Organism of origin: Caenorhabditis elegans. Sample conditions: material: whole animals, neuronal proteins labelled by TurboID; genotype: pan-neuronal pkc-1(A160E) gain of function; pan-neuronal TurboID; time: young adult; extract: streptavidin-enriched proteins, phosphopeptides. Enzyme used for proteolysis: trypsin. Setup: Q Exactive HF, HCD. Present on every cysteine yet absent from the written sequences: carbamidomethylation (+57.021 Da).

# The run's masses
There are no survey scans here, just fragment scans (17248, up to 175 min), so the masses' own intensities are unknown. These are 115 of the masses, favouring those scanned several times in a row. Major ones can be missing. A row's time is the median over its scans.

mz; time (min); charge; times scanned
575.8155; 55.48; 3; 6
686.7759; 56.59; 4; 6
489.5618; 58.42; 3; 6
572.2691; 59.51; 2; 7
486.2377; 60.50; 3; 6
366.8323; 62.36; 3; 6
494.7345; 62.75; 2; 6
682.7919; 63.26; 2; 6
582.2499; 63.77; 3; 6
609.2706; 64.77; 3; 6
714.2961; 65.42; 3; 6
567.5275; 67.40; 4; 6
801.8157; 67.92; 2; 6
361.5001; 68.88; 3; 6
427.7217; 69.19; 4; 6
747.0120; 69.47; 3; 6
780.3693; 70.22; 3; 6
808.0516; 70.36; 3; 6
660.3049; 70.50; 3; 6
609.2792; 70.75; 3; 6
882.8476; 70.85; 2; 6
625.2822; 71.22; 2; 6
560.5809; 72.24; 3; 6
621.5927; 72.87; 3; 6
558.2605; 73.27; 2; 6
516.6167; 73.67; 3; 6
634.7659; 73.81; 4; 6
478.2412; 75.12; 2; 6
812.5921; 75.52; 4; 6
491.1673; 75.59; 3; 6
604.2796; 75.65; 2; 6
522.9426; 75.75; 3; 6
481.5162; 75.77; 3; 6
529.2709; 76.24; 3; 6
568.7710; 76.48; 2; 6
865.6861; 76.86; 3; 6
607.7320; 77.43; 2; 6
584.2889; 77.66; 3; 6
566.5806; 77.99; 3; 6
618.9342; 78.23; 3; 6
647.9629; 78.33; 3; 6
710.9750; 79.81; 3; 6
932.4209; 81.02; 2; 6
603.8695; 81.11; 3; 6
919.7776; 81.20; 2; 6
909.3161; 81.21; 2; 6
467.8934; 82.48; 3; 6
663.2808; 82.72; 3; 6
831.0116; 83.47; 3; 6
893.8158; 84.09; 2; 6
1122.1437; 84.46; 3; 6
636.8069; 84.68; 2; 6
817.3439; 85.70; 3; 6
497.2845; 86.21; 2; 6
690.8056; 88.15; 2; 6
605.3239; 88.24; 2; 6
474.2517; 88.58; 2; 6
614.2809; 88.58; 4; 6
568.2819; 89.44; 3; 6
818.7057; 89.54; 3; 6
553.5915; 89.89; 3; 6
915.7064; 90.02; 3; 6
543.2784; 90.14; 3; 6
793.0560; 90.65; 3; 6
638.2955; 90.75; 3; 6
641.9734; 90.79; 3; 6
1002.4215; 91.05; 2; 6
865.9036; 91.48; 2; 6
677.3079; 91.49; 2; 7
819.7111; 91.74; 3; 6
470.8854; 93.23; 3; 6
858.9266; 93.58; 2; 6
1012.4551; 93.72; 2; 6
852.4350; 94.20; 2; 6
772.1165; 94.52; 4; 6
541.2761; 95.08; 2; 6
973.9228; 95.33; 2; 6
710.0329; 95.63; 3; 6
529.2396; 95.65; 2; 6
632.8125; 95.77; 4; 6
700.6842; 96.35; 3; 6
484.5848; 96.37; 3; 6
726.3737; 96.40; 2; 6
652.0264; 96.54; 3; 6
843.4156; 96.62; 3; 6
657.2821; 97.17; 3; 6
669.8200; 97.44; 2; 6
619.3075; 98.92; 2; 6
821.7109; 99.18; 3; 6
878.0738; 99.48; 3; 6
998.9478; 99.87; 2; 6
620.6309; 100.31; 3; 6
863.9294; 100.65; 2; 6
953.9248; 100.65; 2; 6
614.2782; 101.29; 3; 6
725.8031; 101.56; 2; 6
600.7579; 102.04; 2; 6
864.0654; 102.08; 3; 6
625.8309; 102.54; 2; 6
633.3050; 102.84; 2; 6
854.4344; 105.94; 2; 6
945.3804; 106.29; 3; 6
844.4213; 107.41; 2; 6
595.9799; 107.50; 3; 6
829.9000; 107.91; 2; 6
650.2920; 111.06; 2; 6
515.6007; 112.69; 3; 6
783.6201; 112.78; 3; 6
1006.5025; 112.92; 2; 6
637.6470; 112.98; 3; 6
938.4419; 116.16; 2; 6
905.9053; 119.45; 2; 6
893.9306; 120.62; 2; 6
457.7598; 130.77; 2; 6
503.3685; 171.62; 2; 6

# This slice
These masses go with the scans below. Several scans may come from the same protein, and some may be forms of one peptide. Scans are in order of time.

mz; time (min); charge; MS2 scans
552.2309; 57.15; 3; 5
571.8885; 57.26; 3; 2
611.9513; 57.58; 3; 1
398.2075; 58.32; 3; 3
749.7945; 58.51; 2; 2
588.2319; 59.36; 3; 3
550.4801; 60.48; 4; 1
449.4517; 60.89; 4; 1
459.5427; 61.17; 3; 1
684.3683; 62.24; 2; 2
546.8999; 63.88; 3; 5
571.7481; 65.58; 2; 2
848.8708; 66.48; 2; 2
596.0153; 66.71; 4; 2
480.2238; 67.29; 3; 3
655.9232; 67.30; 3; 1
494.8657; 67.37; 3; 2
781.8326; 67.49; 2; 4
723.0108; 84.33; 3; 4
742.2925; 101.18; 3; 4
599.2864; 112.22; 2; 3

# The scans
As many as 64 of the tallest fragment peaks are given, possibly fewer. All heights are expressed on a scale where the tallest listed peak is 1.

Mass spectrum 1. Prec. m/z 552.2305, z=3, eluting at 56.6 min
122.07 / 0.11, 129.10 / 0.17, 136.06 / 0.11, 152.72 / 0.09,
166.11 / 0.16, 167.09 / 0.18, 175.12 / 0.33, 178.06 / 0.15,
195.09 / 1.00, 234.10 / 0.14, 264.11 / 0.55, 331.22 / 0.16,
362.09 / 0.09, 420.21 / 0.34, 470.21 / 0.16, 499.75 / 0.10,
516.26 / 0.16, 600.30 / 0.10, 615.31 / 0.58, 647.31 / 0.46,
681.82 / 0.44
Assigned peaks: 175.12 is y1 +R; 331.22 is y2 +R; 166.11 is y2 2+; 647.31 is y11 2+; 195.09 is b2 +GH; 362.09 is b3 +S[+79.9663]; 615.31 is y11-CH4SO 2+; 681.82 is y12-H3PO4 2+; 264.11 is b3-H3PO4; 167.09 is a2
What it could be:
- GHS[+79.9663]PTPGQYM[+15.9949]GDRR	0.90

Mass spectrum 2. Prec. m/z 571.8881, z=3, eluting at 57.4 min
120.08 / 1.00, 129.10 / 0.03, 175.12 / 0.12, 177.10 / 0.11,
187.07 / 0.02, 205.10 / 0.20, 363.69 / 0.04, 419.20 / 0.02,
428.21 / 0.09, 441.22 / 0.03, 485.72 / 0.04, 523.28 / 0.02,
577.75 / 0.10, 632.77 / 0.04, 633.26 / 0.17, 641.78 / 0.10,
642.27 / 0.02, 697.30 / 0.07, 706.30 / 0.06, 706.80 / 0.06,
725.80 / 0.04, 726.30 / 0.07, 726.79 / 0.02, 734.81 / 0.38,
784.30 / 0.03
Assigned peaks: 175.12 is y1 +R; 441.22 is y3 +HE; 363.69 is y5 2+ +ER; 428.21 is y6 2+ +E; 485.72 is y7 2+ +D; 205.10 is b2 +FG; 419.20 is y6-H2O 2+; 577.75 is y9-H3PO4 2+; 641.78 is y10-H3PO4 2+; 706.30 is y11-H3PO4 2+; 734.81 is y12-H3PO4 2+; 177.10 is a2; 187.07 is GE internal; 120.08 is F immonium; 706.80 is y11-H3PO4 2+ iso1
What it could be:
- FGEQS[+79.9663]DDEERHER	0.99

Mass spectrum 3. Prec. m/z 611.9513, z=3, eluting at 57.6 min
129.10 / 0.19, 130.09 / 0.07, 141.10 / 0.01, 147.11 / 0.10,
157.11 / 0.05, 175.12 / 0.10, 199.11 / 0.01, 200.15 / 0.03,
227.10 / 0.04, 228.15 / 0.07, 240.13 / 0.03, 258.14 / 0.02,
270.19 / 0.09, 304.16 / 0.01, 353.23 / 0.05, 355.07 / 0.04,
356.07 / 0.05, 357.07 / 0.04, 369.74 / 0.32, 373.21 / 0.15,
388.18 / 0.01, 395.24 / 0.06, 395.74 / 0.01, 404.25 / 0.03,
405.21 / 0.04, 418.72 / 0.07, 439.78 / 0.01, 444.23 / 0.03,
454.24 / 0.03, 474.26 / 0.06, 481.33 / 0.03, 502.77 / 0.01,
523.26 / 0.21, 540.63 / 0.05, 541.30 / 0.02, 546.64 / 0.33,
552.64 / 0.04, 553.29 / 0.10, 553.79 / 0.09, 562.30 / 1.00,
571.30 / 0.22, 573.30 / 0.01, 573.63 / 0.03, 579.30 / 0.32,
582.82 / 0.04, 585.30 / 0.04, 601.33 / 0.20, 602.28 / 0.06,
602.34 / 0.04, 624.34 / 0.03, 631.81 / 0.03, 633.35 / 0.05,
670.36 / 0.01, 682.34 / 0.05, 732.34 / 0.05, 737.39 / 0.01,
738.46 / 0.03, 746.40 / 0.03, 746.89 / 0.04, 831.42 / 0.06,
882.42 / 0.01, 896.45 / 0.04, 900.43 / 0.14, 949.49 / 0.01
Assigned peaks: no assignments
What it could be: unidentified

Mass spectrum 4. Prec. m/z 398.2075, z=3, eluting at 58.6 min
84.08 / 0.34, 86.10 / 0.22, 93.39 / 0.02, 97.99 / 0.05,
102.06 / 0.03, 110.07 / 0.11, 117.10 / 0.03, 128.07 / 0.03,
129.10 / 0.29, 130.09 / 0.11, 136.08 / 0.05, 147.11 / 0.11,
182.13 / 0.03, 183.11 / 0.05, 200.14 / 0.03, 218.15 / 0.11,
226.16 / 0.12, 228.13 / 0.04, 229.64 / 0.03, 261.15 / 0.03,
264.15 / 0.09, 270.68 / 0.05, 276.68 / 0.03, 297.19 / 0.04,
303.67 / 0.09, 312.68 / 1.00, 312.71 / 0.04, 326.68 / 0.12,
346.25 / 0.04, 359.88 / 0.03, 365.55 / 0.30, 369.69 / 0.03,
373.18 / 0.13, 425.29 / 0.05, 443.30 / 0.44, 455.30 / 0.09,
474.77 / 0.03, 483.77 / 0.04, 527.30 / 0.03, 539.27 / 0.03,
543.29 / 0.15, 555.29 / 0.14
Assigned peaks: 147.11 is y1 +K; 218.15 is y2 +A; 346.25 is y3 +K; 443.30 is y4 +P; 270.68 is y5 2+ +P; 373.18 is b3 +SRE; 129.10 is y1-H2O; 130.09 is y1-NH3; 200.14 is y2-H2O; 425.29 is y4-H2O; 555.29 is b5-H3PO4; 326.68 is b6-H3PO4 2+; 474.77 is b9-H3PO4 2+; 365.55 is p-H3PO4 3+; 297.19 is PKA internal; 84.08 is K-NH3 immonium; 86.10 is L/I immonium; 102.06 is E immonium
What it could be:
- SRELS[+79.9663]PPKAK	0.98

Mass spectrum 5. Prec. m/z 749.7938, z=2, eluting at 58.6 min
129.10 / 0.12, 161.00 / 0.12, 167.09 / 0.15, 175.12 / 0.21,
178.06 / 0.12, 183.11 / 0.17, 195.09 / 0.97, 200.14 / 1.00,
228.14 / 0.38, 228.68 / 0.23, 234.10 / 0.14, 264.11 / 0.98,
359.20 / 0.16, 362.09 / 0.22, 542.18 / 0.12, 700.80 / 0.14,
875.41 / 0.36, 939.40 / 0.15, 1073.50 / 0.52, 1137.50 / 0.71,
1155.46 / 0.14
Relative to scan 1, this peptide measures about 156.10 Da lighter. The peaks in common include that scan's b2, b3 and y1.
Assigned peaks: 175.12 is y1 +R; 939.40 is y8; 1137.50 is y10 +PT; 195.09 is b2 +GH; 362.09 is b3 +S[+79.9663]; 875.41 is y8-CH4SO; 264.11 is b3-H3PO4; 542.18 is b5-H2O; 167.09 is a2; 700.80 is p-H3PO4 2+
What it could be:
- GHS[+79.9663]PTPGQYM[+15.9949]GDR	0.90

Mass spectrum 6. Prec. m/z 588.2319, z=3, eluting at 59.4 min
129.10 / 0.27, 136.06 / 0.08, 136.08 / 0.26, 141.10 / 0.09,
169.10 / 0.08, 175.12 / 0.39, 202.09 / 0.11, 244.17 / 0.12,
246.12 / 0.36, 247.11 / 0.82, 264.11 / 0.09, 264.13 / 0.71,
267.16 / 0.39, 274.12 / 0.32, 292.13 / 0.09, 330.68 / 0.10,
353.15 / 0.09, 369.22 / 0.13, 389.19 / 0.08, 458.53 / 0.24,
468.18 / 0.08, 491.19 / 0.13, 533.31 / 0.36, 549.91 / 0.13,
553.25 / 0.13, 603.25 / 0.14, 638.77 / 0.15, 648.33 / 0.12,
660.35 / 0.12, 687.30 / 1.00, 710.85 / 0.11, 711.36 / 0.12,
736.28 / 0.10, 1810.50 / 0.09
Assigned peaks: 175.12 is y1 +R; 533.31 is y4 +TKE; 267.16 is y4 2+; 648.33 is y5 +D; 389.19 is y6 2+ +E; 736.28 is y12 2+; 491.19 is y12 3+; 292.13 is b2 +QY; 603.25 is y10-H3PO4 2+; 638.77 is y11-H3PO4 2+; 687.30 is y12-H3PO4 2+; 274.12 is b2-H2O; 264.13 is a2; 141.10 is PA-CO internal; 169.10 is PA internal; 136.08 is Y immonium
What it could be:
- QYPAS[+79.9663]DDEEDTKER	0.99

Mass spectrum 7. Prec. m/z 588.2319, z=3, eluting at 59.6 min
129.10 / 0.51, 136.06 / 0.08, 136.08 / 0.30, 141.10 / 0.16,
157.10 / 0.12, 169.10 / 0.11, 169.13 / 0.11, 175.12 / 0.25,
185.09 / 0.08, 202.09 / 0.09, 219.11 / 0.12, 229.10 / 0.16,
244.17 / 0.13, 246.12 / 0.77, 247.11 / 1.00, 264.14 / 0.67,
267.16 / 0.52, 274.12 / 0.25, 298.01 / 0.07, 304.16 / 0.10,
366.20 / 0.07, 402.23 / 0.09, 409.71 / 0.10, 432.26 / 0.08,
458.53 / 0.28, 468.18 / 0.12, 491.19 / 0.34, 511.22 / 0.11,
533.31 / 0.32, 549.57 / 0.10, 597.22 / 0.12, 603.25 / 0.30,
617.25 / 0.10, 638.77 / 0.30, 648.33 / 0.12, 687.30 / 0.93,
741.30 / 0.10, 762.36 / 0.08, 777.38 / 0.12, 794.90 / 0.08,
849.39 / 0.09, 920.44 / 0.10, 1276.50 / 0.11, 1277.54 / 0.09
Same precursor as scan 6 and at about the same time. Shared peaks include that scan's y1, y4, y4 2+, y5 and y12 3+.
Assigned peaks: 175.12 is y1 +R; 304.16 is y2 +E; 432.26 is y3 +K; 533.31 is y4 +T; 267.16 is y4 2+; 648.33 is y5 +D; 777.38 is y6 +E; 491.19 is y12 3+; 603.25 is y10-H3PO4 2+; 638.77 is y11-H3PO4 2+; 687.30 is y12-H3PO4 2+; 274.12 is b2-H2O; 264.14 is a2; 141.10 is PA-CO internal; 169.10 is PA internal; 136.08 is Y immonium
What it could be:
- QYPAS[+79.9663]DDEEDTKER	0.99

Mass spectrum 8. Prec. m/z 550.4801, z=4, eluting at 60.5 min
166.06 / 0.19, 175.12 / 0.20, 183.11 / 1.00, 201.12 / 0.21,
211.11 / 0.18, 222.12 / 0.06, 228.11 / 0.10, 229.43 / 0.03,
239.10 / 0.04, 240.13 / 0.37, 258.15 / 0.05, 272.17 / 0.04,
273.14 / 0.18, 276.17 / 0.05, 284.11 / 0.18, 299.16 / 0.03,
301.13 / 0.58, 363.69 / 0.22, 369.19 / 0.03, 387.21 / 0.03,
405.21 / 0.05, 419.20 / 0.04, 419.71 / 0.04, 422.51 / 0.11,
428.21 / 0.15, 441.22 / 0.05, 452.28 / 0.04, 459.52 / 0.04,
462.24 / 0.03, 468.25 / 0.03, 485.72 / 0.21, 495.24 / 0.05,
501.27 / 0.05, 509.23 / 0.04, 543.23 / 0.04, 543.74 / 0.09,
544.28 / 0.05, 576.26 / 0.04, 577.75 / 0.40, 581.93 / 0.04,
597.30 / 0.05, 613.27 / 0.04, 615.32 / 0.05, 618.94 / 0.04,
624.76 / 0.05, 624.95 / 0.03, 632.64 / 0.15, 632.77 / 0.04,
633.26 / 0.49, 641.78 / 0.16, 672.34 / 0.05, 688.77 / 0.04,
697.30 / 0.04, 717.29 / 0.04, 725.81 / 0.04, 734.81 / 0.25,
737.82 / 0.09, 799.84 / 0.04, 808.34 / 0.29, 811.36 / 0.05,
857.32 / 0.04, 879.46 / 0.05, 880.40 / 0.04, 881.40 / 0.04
Against scan 2, this peptide measures about 485.25 Da heavier. Shared peaks include scan 2's y1, y3, y5 2+, y6 2+ and y7 2+.
Assigned peaks: 175.12 is y1 +R; 441.22 is y3 +HE; 299.16 is y4 2+ +R; 363.69 is y5 2+ +E; 428.21 is y6 2+ +E; 485.72 is y7 2+ +D; 543.23 is y8 2+ +D; 857.32 is y13 2+; 419.20 is y6-H2O 2+; 577.75 is y9-H3PO4 2+; 641.78 is y10-H3PO4 2+; 734.81 is y12-H3PO4 2+; 808.34 is y13-H3PO4 2+; 211.11 is b2-H2O; 468.25 is b4-H2O; 615.32 is b5-H2O; 672.34 is b6-H2O; 201.12 is a2; 387.21 is EKF-H2O internal; 405.21 is EKF internal; 462.24 is EKFG internal; 419.71 is y6-H2O 2+ iso1
What it could be:
- EVEKFGEQS[+79.9663]DDEERHER	0.99

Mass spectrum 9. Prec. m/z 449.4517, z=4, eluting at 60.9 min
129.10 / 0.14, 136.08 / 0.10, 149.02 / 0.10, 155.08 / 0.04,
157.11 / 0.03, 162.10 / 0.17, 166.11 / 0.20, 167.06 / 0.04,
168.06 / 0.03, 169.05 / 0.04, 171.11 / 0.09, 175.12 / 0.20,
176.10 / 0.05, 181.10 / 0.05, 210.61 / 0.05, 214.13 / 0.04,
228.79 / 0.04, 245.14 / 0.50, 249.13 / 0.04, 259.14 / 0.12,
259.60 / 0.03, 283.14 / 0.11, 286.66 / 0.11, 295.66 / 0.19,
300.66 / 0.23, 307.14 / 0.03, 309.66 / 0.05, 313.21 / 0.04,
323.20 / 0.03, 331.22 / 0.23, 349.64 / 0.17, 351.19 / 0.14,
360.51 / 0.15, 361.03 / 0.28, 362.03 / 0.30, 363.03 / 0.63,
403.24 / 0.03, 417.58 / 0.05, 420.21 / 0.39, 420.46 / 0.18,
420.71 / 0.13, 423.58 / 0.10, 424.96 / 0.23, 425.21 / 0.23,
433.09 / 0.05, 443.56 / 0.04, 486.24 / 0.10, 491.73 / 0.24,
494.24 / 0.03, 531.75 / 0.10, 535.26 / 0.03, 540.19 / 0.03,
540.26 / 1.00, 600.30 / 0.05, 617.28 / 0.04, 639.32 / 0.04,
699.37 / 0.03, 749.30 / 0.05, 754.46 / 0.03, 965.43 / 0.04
Relative to scan 1, the neutral mass is about 140.11 Da heavier. Shared peaks include that scan's y1, y2 and y2 2+.
Assigned peaks: 175.12 is y1 +R; 331.22 is y2 +R; 166.11 is y2 2+; 491.73 is y8 2+; 540.26 is y9 2+ +P; 360.51 is y9 3+; 639.32 is y11 2+ +PT; 214.13 is b2 +RG; 351.19 is b3 +H; 176.10 is b3 2+; 259.60 is b4 2+ +S[+79.9663]; 157.11 is y1-H2O; 313.21 is y2-H2O; 486.24 is y4-NH3; 617.28 is y5-NH3; 965.43 is y8-NH3; 531.75 is y9-NH3 2+; 420.21 is b4-H3PO4; 210.61 is b4-H3PO4 2+; 259.14 is b5-H3PO4 2+; 309.66 is b6-H3PO4 2+; 349.64 is b6-H2O 2+; 323.20 is a3; 424.96 is p-H3PO4 4+; 155.08 is PG internal; 283.14 is PGQ internal; 136.08 is Y immonium; 425.21 is p-H3PO4 4+ iso1
What it could be:
- RGHS[+79.9663]PTPGQYMGDRR	0.99

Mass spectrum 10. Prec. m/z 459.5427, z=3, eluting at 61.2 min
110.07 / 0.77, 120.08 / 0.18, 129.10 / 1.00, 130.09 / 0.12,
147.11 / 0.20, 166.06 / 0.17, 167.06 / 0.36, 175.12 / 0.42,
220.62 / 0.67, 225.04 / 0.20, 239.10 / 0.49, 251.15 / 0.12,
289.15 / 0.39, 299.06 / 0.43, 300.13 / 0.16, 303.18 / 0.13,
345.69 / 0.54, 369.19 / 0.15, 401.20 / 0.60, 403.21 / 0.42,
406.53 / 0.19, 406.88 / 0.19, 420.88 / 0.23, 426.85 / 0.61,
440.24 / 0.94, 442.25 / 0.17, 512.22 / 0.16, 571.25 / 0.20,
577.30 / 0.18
Assigned peaks: 175.12 is y1 +R; 303.18 is y2 +Q; 440.24 is y3 +H; 220.62 is y3 2+; 577.30 is y4 +H; 289.15 is y4 2+; 345.69 is y5 2+ +I; 403.21 is y6 2+ +D; 251.15 is IH internal; 110.07 is H immonium; 120.08 is F immonium
What it could be:
- [+42.0106]-SS[+79.9663]FKDIHHQR	0.50
- [+42.0106]-S[+79.9663]SFKDIHHQR	0.45

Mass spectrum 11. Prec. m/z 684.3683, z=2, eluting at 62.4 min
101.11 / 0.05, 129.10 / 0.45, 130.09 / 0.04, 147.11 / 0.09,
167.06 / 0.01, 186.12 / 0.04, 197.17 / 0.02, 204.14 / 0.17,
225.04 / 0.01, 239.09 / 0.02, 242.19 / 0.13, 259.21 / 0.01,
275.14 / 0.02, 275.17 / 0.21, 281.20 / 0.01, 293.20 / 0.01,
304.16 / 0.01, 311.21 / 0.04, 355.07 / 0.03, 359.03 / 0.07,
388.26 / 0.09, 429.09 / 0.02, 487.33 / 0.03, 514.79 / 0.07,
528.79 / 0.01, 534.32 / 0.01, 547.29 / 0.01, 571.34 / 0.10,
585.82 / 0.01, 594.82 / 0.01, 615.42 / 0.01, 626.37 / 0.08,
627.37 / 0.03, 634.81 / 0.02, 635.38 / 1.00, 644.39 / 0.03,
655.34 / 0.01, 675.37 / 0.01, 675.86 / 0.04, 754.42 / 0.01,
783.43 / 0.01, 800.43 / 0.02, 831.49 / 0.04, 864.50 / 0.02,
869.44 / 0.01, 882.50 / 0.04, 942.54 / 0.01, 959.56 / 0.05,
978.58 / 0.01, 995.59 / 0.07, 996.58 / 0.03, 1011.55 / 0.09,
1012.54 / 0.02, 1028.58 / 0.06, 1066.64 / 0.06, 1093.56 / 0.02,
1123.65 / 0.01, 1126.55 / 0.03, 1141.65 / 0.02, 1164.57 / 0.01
Assigned peaks: 147.11 is y1 +K; 204.14 is y2 +G; 275.17 is y3 +A; 388.26 is y4 +I; 487.33 is y5 +V; 615.42 is y6 +K; 831.49 is y8 +SE; 959.56 is y9 +Q; 1126.55 is y10 +S[+79.9663]; 242.19 is b2 +KI; 1093.56 is b9; 547.29 is b9 2+; 129.10 is y1-H2O; 130.09 is y1-NH3; 186.12 is y2-H2O; 942.54 is y9-NH3; 1028.58 is y10-H3PO4; 514.79 is y10-H3PO4 2+; 571.34 is y11-H3PO4 2+; 311.21 is b3-H3PO4; 655.34 is b6-H3PO4; 783.43 is b7-H3PO4; 882.50 is b8-H3PO4; 995.59 is b9-H3PO4; 1066.64 is b10-H3PO4; 1123.65 is b11-H3PO4; 101.11 is a1; 635.38 is p-H3PO4 2+; 675.37 is p-H2O 2+; 675.86 is p-NH3 2+
What it could be:
- KIS[+79.9663]QSEKVIAGK	0.99

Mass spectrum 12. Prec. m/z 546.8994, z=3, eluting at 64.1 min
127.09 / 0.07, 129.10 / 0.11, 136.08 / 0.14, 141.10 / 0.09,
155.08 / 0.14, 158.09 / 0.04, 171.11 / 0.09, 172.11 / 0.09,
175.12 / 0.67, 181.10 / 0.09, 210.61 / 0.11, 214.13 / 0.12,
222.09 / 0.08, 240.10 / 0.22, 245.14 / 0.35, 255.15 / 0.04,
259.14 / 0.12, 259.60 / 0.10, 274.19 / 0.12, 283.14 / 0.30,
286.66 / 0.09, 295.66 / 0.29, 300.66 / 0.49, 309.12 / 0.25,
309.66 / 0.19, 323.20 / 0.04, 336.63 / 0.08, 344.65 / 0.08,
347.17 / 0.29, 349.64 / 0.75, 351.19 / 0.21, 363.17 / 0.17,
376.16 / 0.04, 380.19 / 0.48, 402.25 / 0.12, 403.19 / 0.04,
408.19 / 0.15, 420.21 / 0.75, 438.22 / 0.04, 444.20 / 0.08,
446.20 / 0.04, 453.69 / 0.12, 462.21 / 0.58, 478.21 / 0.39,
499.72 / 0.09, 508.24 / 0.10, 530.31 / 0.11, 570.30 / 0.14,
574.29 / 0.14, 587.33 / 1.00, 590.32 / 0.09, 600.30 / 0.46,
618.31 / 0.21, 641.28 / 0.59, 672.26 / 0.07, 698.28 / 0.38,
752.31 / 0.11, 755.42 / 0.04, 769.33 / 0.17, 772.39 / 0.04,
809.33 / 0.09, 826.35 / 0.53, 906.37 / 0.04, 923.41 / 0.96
Compared with scan 9, this peptide measures about 156.10 Da lighter. Shared peaks include that scan's b2, b3, b4 2+ and y1. Moved by the same mass, divided by the ion's charge: scan 9's y9 2+ to 462.21 (y8 2+ here).
Assigned peaks: 175.12 is y1 +R; 347.17 is y3 +GD; 478.21 is y4 +M; 641.28 is y5 +Y; 769.33 is y6 +Q; 826.35 is y7 +G; 923.41 is y8 +P; 462.21 is y8 2+; 214.13 is b2 +RG; 351.19 is b3 +H; 259.60 is b4 2+ +S[+79.9663]; 499.72 is b9 2+; 158.09 is y1-NH3; 752.31 is y6-NH3; 376.16 is y6-H2O 2+; 809.33 is y7-NH3; 906.37 is y8-NH3; 453.69 is y8-NH3 2+; 420.21 is b4-H3PO4; 210.61 is b4-H3PO4 2+; 259.14 is b5-H3PO4 2+; 618.31 is b6-H3PO4; 698.28 is b6-H2O; 309.66 is b6-H3PO4 2+; 349.64 is b6-H2O 2+; 772.39 is b8-H3PO4; 323.20 is a3; 127.09 is PG-CO internal; 155.08 is PG internal; 283.14 is PGQ internal; 446.20 is PGQY internal; 136.08 is Y immonium
What it could be:
- RGHS[+79.9663]PTPGQYMGDR	0.99

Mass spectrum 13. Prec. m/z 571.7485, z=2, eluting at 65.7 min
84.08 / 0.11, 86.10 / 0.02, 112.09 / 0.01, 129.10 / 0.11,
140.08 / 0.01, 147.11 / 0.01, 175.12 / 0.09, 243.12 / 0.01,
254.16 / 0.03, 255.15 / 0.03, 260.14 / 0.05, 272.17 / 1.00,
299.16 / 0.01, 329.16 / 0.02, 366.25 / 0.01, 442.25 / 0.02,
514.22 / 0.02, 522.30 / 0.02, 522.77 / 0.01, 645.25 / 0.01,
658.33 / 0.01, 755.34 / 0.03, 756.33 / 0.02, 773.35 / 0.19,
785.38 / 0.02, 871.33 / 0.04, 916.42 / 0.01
Assigned peaks: 175.12 is y1 +R; 272.17 is y2 +P; 260.14 is b2 +KM; 871.33 is b7; 254.16 is y2-H2O; 255.15 is y2-NH3; 785.38 is y7-H3PO4; 916.42 is y8-H3PO4; 243.12 is b2-NH3; 329.16 is b3-H3PO4; 442.25 is b4-H3PO4; 658.33 is b6-H3PO4; 773.35 is b7-H3PO4; 522.77 is p-H3PO4 2+; 84.08 is K-NH3 immonium; 86.10 is L/I immonium; 112.09 is R-NH3 immonium
What it could be:
- KMS[+79.9663]ITDDPR	0.85
- KMSIT[+79.9663]DDPR	0.15

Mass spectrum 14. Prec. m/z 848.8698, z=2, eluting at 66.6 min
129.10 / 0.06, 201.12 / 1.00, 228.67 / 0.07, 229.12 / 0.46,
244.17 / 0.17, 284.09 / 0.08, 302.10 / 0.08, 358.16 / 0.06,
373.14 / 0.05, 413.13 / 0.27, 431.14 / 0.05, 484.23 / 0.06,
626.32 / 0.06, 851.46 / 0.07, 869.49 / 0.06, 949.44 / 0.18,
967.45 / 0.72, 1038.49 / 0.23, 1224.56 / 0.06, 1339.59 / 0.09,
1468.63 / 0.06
Assigned peaks: no assignments
What it could be: none found

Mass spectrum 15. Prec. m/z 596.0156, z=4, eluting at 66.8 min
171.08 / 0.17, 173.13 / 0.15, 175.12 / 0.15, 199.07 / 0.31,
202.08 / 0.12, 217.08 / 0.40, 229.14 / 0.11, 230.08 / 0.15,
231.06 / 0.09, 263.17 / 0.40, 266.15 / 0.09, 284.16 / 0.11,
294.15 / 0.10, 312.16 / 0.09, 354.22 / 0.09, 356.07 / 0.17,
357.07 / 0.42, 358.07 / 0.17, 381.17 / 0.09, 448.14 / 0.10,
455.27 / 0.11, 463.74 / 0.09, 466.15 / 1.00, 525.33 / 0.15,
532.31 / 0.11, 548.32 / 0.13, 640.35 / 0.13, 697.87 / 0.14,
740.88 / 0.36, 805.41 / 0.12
Assigned peaks: 175.12 is y1 +R; 525.33 is y4 +PPR; 263.17 is y4 2+; 805.41 is y6 +LS[+79.9663]; 217.08 is b2 +ES; 354.22 is y6-H3PO4 2+; 532.31 is y9-H3PO4 2+; 640.35 is y11-H3PO4 2+; 740.88 is y13-H3PO4 2+; 199.07 is b2-H2O; 312.16 is b3-H2O
What it could be:
- ESINDDESNSENNKLS[+79.9663]PPRR	0.85
- something unlisted	0.15

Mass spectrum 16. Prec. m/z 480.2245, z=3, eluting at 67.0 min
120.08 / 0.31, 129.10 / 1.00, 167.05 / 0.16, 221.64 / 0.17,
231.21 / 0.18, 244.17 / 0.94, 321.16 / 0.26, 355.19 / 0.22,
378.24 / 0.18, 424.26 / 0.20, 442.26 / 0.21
Assigned peaks: 244.17 is y2 +PK; 442.26 is y4 +PT; 221.64 is y4 2+; 129.10 is y1-H2O; 424.26 is y4-H2O
What it could be:
- GDS[+79.9663]RESATLPTPK	0.20
- GDSRES[+79.9663]ATLPTPK	0.20
- GDSRESAT[+79.9663]LPTPK	0.20
- something unlisted	0.40

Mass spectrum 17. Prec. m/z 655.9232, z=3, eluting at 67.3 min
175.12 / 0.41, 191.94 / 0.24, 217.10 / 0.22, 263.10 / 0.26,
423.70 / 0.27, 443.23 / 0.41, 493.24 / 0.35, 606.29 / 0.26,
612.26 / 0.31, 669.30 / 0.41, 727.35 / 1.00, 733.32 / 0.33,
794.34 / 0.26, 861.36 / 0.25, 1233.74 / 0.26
Assigned peaks: 175.12 is y1 +R; 493.24 is y5; 727.35 is y7 +PH; 612.26 is y11 2+; 733.32 is y13 2+ +EL; 263.10 is b2 +FD; 423.70 is y8-H2O 2+
What it could be:
- FDS[+79.9663]AELDEDHPHGSSSR	0.90

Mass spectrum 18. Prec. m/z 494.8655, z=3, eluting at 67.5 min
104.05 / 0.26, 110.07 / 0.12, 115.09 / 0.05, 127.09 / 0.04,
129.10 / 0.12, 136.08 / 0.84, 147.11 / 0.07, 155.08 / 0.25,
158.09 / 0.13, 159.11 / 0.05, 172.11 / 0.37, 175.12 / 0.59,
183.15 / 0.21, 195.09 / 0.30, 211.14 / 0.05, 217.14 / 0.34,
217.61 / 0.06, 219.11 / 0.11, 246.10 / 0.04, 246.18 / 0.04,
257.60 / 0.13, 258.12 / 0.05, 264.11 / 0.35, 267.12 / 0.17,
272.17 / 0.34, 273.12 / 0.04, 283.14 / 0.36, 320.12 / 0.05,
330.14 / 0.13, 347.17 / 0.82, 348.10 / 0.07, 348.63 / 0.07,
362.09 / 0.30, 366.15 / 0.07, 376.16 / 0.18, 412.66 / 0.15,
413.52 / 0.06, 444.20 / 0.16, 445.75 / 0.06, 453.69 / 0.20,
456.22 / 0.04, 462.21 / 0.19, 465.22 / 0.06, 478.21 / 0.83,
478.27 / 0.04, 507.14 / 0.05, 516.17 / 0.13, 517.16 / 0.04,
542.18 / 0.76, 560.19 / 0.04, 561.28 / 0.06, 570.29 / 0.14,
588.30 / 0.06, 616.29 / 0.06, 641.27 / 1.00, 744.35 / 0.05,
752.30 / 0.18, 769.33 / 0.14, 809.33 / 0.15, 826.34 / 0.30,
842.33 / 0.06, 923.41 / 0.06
Relative to scan 5, this peptide measures about 16.00 Da lighter. Recurring here: that scan's b2, b3 and y1. Shifted by that mass: scan 5's y8 to 923.41.
Assigned peaks: 175.12 is y1 +R; 347.17 is y3 +GD; 478.21 is y4 +M; 641.27 is y5 +Y; 769.33 is y6 +Q; 826.34 is y7 +G; 923.41 is y8 +P; 462.21 is y8 2+; 195.09 is b2 +GH; 362.09 is b3 +S[+79.9663]; 560.19 is b5 +PT; 842.33 is b8 +PGQ; 158.09 is y1-NH3; 273.12 is y2-NH3; 330.14 is y3-NH3; 752.30 is y6-NH3; 376.16 is y6-H2O 2+; 809.33 is y7-NH3; 453.69 is y8-NH3 2+; 264.11 is b3-H3PO4; 542.18 is b5-H2O; 320.12 is b6-H2O 2+; 616.29 is b7-H3PO4; 348.63 is b7-H2O 2+; 744.35 is b8-H3PO4; 412.66 is b8-H2O 2+; 127.09 is PG-CO internal; 155.08 is PG internal; 283.14 is PGQ internal; 104.05 is M immonium; 110.07 is H immonium; 136.08 is Y immonium
What it could be:
- GHS[+79.9663]PTPGQYMGDR	0.99

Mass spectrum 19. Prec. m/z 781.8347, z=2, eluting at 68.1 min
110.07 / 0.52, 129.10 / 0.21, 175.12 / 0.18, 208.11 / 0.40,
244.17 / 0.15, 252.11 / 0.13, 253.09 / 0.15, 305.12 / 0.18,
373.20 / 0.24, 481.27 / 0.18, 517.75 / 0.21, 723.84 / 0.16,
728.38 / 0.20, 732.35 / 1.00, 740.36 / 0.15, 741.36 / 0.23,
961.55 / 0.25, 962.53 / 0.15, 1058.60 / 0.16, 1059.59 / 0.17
Assigned peaks: no assignments
What it could be: unknown

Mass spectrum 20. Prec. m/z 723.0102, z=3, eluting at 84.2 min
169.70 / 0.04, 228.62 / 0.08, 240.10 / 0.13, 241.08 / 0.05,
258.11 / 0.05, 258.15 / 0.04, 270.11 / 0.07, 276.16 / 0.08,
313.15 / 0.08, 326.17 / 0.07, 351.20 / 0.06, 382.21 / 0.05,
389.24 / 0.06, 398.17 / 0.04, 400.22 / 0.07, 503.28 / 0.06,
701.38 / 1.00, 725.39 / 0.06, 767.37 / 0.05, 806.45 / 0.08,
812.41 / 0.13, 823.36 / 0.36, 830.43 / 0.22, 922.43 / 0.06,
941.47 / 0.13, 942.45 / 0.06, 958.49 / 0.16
Assigned peaks: 276.16 is y2 +EK; 389.24 is y3 +L; 503.28 is y4 +N; 701.38 is y6 +PT; 351.20 is y6 2+; 830.43 is y7 +E; 958.49 is y8 +Q; 823.36 is b7; 922.43 is b8 +V; 258.15 is y2-H2O; 812.41 is y7-H2O; 941.47 is y8-NH3; 400.22 is b4-H3PO4; 725.39 is b7-H3PO4; 240.10 is EQ-H2O internal; 258.11 is EQ internal; 313.15 is PTN internal; 326.17 is PLD internal
What it could be:
- KTST[+79.9663]PLDVGTEQEPTNLEK	0.65
- KTS[+79.9663]TPLDVGTEQEPTNLEK	0.20
- KT[+79.9663]STPLDVGTEQEPTNLEK	0.15

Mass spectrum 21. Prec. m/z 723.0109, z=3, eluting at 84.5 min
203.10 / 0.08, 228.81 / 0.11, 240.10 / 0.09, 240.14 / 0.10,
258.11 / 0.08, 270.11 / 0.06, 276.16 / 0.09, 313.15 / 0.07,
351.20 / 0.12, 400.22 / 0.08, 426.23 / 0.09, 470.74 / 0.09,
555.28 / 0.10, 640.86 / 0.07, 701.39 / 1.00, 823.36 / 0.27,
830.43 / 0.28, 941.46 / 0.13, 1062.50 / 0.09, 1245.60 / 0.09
Assigned peaks: 276.16 is y2 +EK; 701.39 is y6; 351.20 is y6 2+; 830.43 is y7 +E; 1245.60 is y11; 823.36 is b7; 941.46 is y8-NH3; 470.74 is y8-H2O 2+; 400.22 is b4-H3PO4; 1062.50 is b10-H2O; 240.10 is EQ-H2O internal; 258.11 is EQ internal; 313.15 is PTN internal; 426.23 is PTNL internal; 555.28 is PTNLE internal
What it could be:
- KTST[+79.9663]PLDVGTEQEPTNLEK	0.55
- KTS[+79.9663]TPLDVGTEQEPTNLEK	0.20
- KT[+79.9663]STPLDVGTEQEPTNLEK	0.10

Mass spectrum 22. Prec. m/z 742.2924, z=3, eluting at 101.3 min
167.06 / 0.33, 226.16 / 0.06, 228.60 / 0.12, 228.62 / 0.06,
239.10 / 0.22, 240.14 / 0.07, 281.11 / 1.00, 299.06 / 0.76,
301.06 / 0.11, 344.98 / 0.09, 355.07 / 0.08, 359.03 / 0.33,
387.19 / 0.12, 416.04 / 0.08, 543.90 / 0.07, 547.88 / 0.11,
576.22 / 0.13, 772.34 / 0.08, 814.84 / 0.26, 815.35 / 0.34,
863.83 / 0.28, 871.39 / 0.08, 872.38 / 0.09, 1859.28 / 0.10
Assigned peaks: no assignments
What it could be: not identified

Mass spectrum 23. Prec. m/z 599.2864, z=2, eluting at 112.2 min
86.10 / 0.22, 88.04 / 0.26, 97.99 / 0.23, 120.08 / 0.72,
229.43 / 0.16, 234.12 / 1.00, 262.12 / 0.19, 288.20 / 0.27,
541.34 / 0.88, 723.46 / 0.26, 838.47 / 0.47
Assigned peaks: 288.20 is y2 +LR; 541.34 is y5 +PGV; 262.12 is b2 +NF; 723.46 is y7-H3PO4; 838.47 is y8-H3PO4; 234.12 is a2; 86.10 is L/I immonium; 88.04 is D immonium; 120.08 is F immonium
What it could be:
- NFDLS[+79.9663]PGVLR	0.90

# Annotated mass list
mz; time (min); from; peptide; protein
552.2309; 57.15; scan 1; GHS[+79.9663]PTPGQYM[+15.9949]GDRR; rsp-8
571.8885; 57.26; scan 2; FGEQS[+79.9663]DDEERHER; dim-1
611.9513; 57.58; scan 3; no label; -
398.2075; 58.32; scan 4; SRELS[+79.9663]PPKAK; osm-10
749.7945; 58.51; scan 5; GHS[+79.9663]PTPGQYM[+15.9949]GDR; rsp-8
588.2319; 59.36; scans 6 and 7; QYPAS[+79.9663]DDEEDTKER; osm-10
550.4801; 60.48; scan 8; EVEKFGEQS[+79.9663]DDEERHER; dim-1
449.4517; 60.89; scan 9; RGHS[+79.9663]PTPGQYMGDRR; rsp-8
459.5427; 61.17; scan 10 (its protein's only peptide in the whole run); [+42.0106]-SS[+79.9663]FKDIHHQR (site uncertain); aakg-2 (rests on one peptide)
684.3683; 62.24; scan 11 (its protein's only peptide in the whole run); KIS[+79.9663]QSEKVIAGK; rpl-19 (rests on one peptide)
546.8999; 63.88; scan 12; RGHS[+79.9663]PTPGQYMGDR; rsp-8
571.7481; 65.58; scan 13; KMS[+79.9663]ITDDPR (site uncertain); Expressed conserved protein (H2L0G8)
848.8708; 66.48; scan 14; no label; -
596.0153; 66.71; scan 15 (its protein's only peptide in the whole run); ESINDDESNSENNKLS[+79.9663]PPRR; nsy-7 (rests on one peptide)
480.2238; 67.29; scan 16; GDS[+79.9663]RESATLPTPK (only a guess); osm-10, if the peptide is right
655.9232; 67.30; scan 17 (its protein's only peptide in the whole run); FDS[+79.9663]AELDEDHPHGSSSR; Activin_recp domain-containing protein (Q564W1) (rests on one peptide)
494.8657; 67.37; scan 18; GHS[+79.9663]PTPGQYMGDR; rsp-8
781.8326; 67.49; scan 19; no label; -
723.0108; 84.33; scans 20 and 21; KTST[+79.9663]PLDVGTEQEPTNLEK (site uncertain); natc-2
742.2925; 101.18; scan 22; no label; -
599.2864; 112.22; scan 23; NFDLS[+79.9663]PGVLR; rpl-6

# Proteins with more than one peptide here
- Scans 1, 5, 9, 12 and 18: 4 peptides of RRM domain-containing protein (rsp-8, Q9XTZ2). These scans cover residues 156-170 of its 309 residues.
- Scans 2 and 8: 2 peptides of Disorganized muscle protein 1 (dim-1, Q18066). These scans cover residues 167-183 of its 640 residues.
- Scans 4, 6 and 7: 2 peptides of Major sperm protein (osm-10, Q22622). These scans cover residues 103-112 and 169-182 of its 419 residues. Scan 16 may belong here too.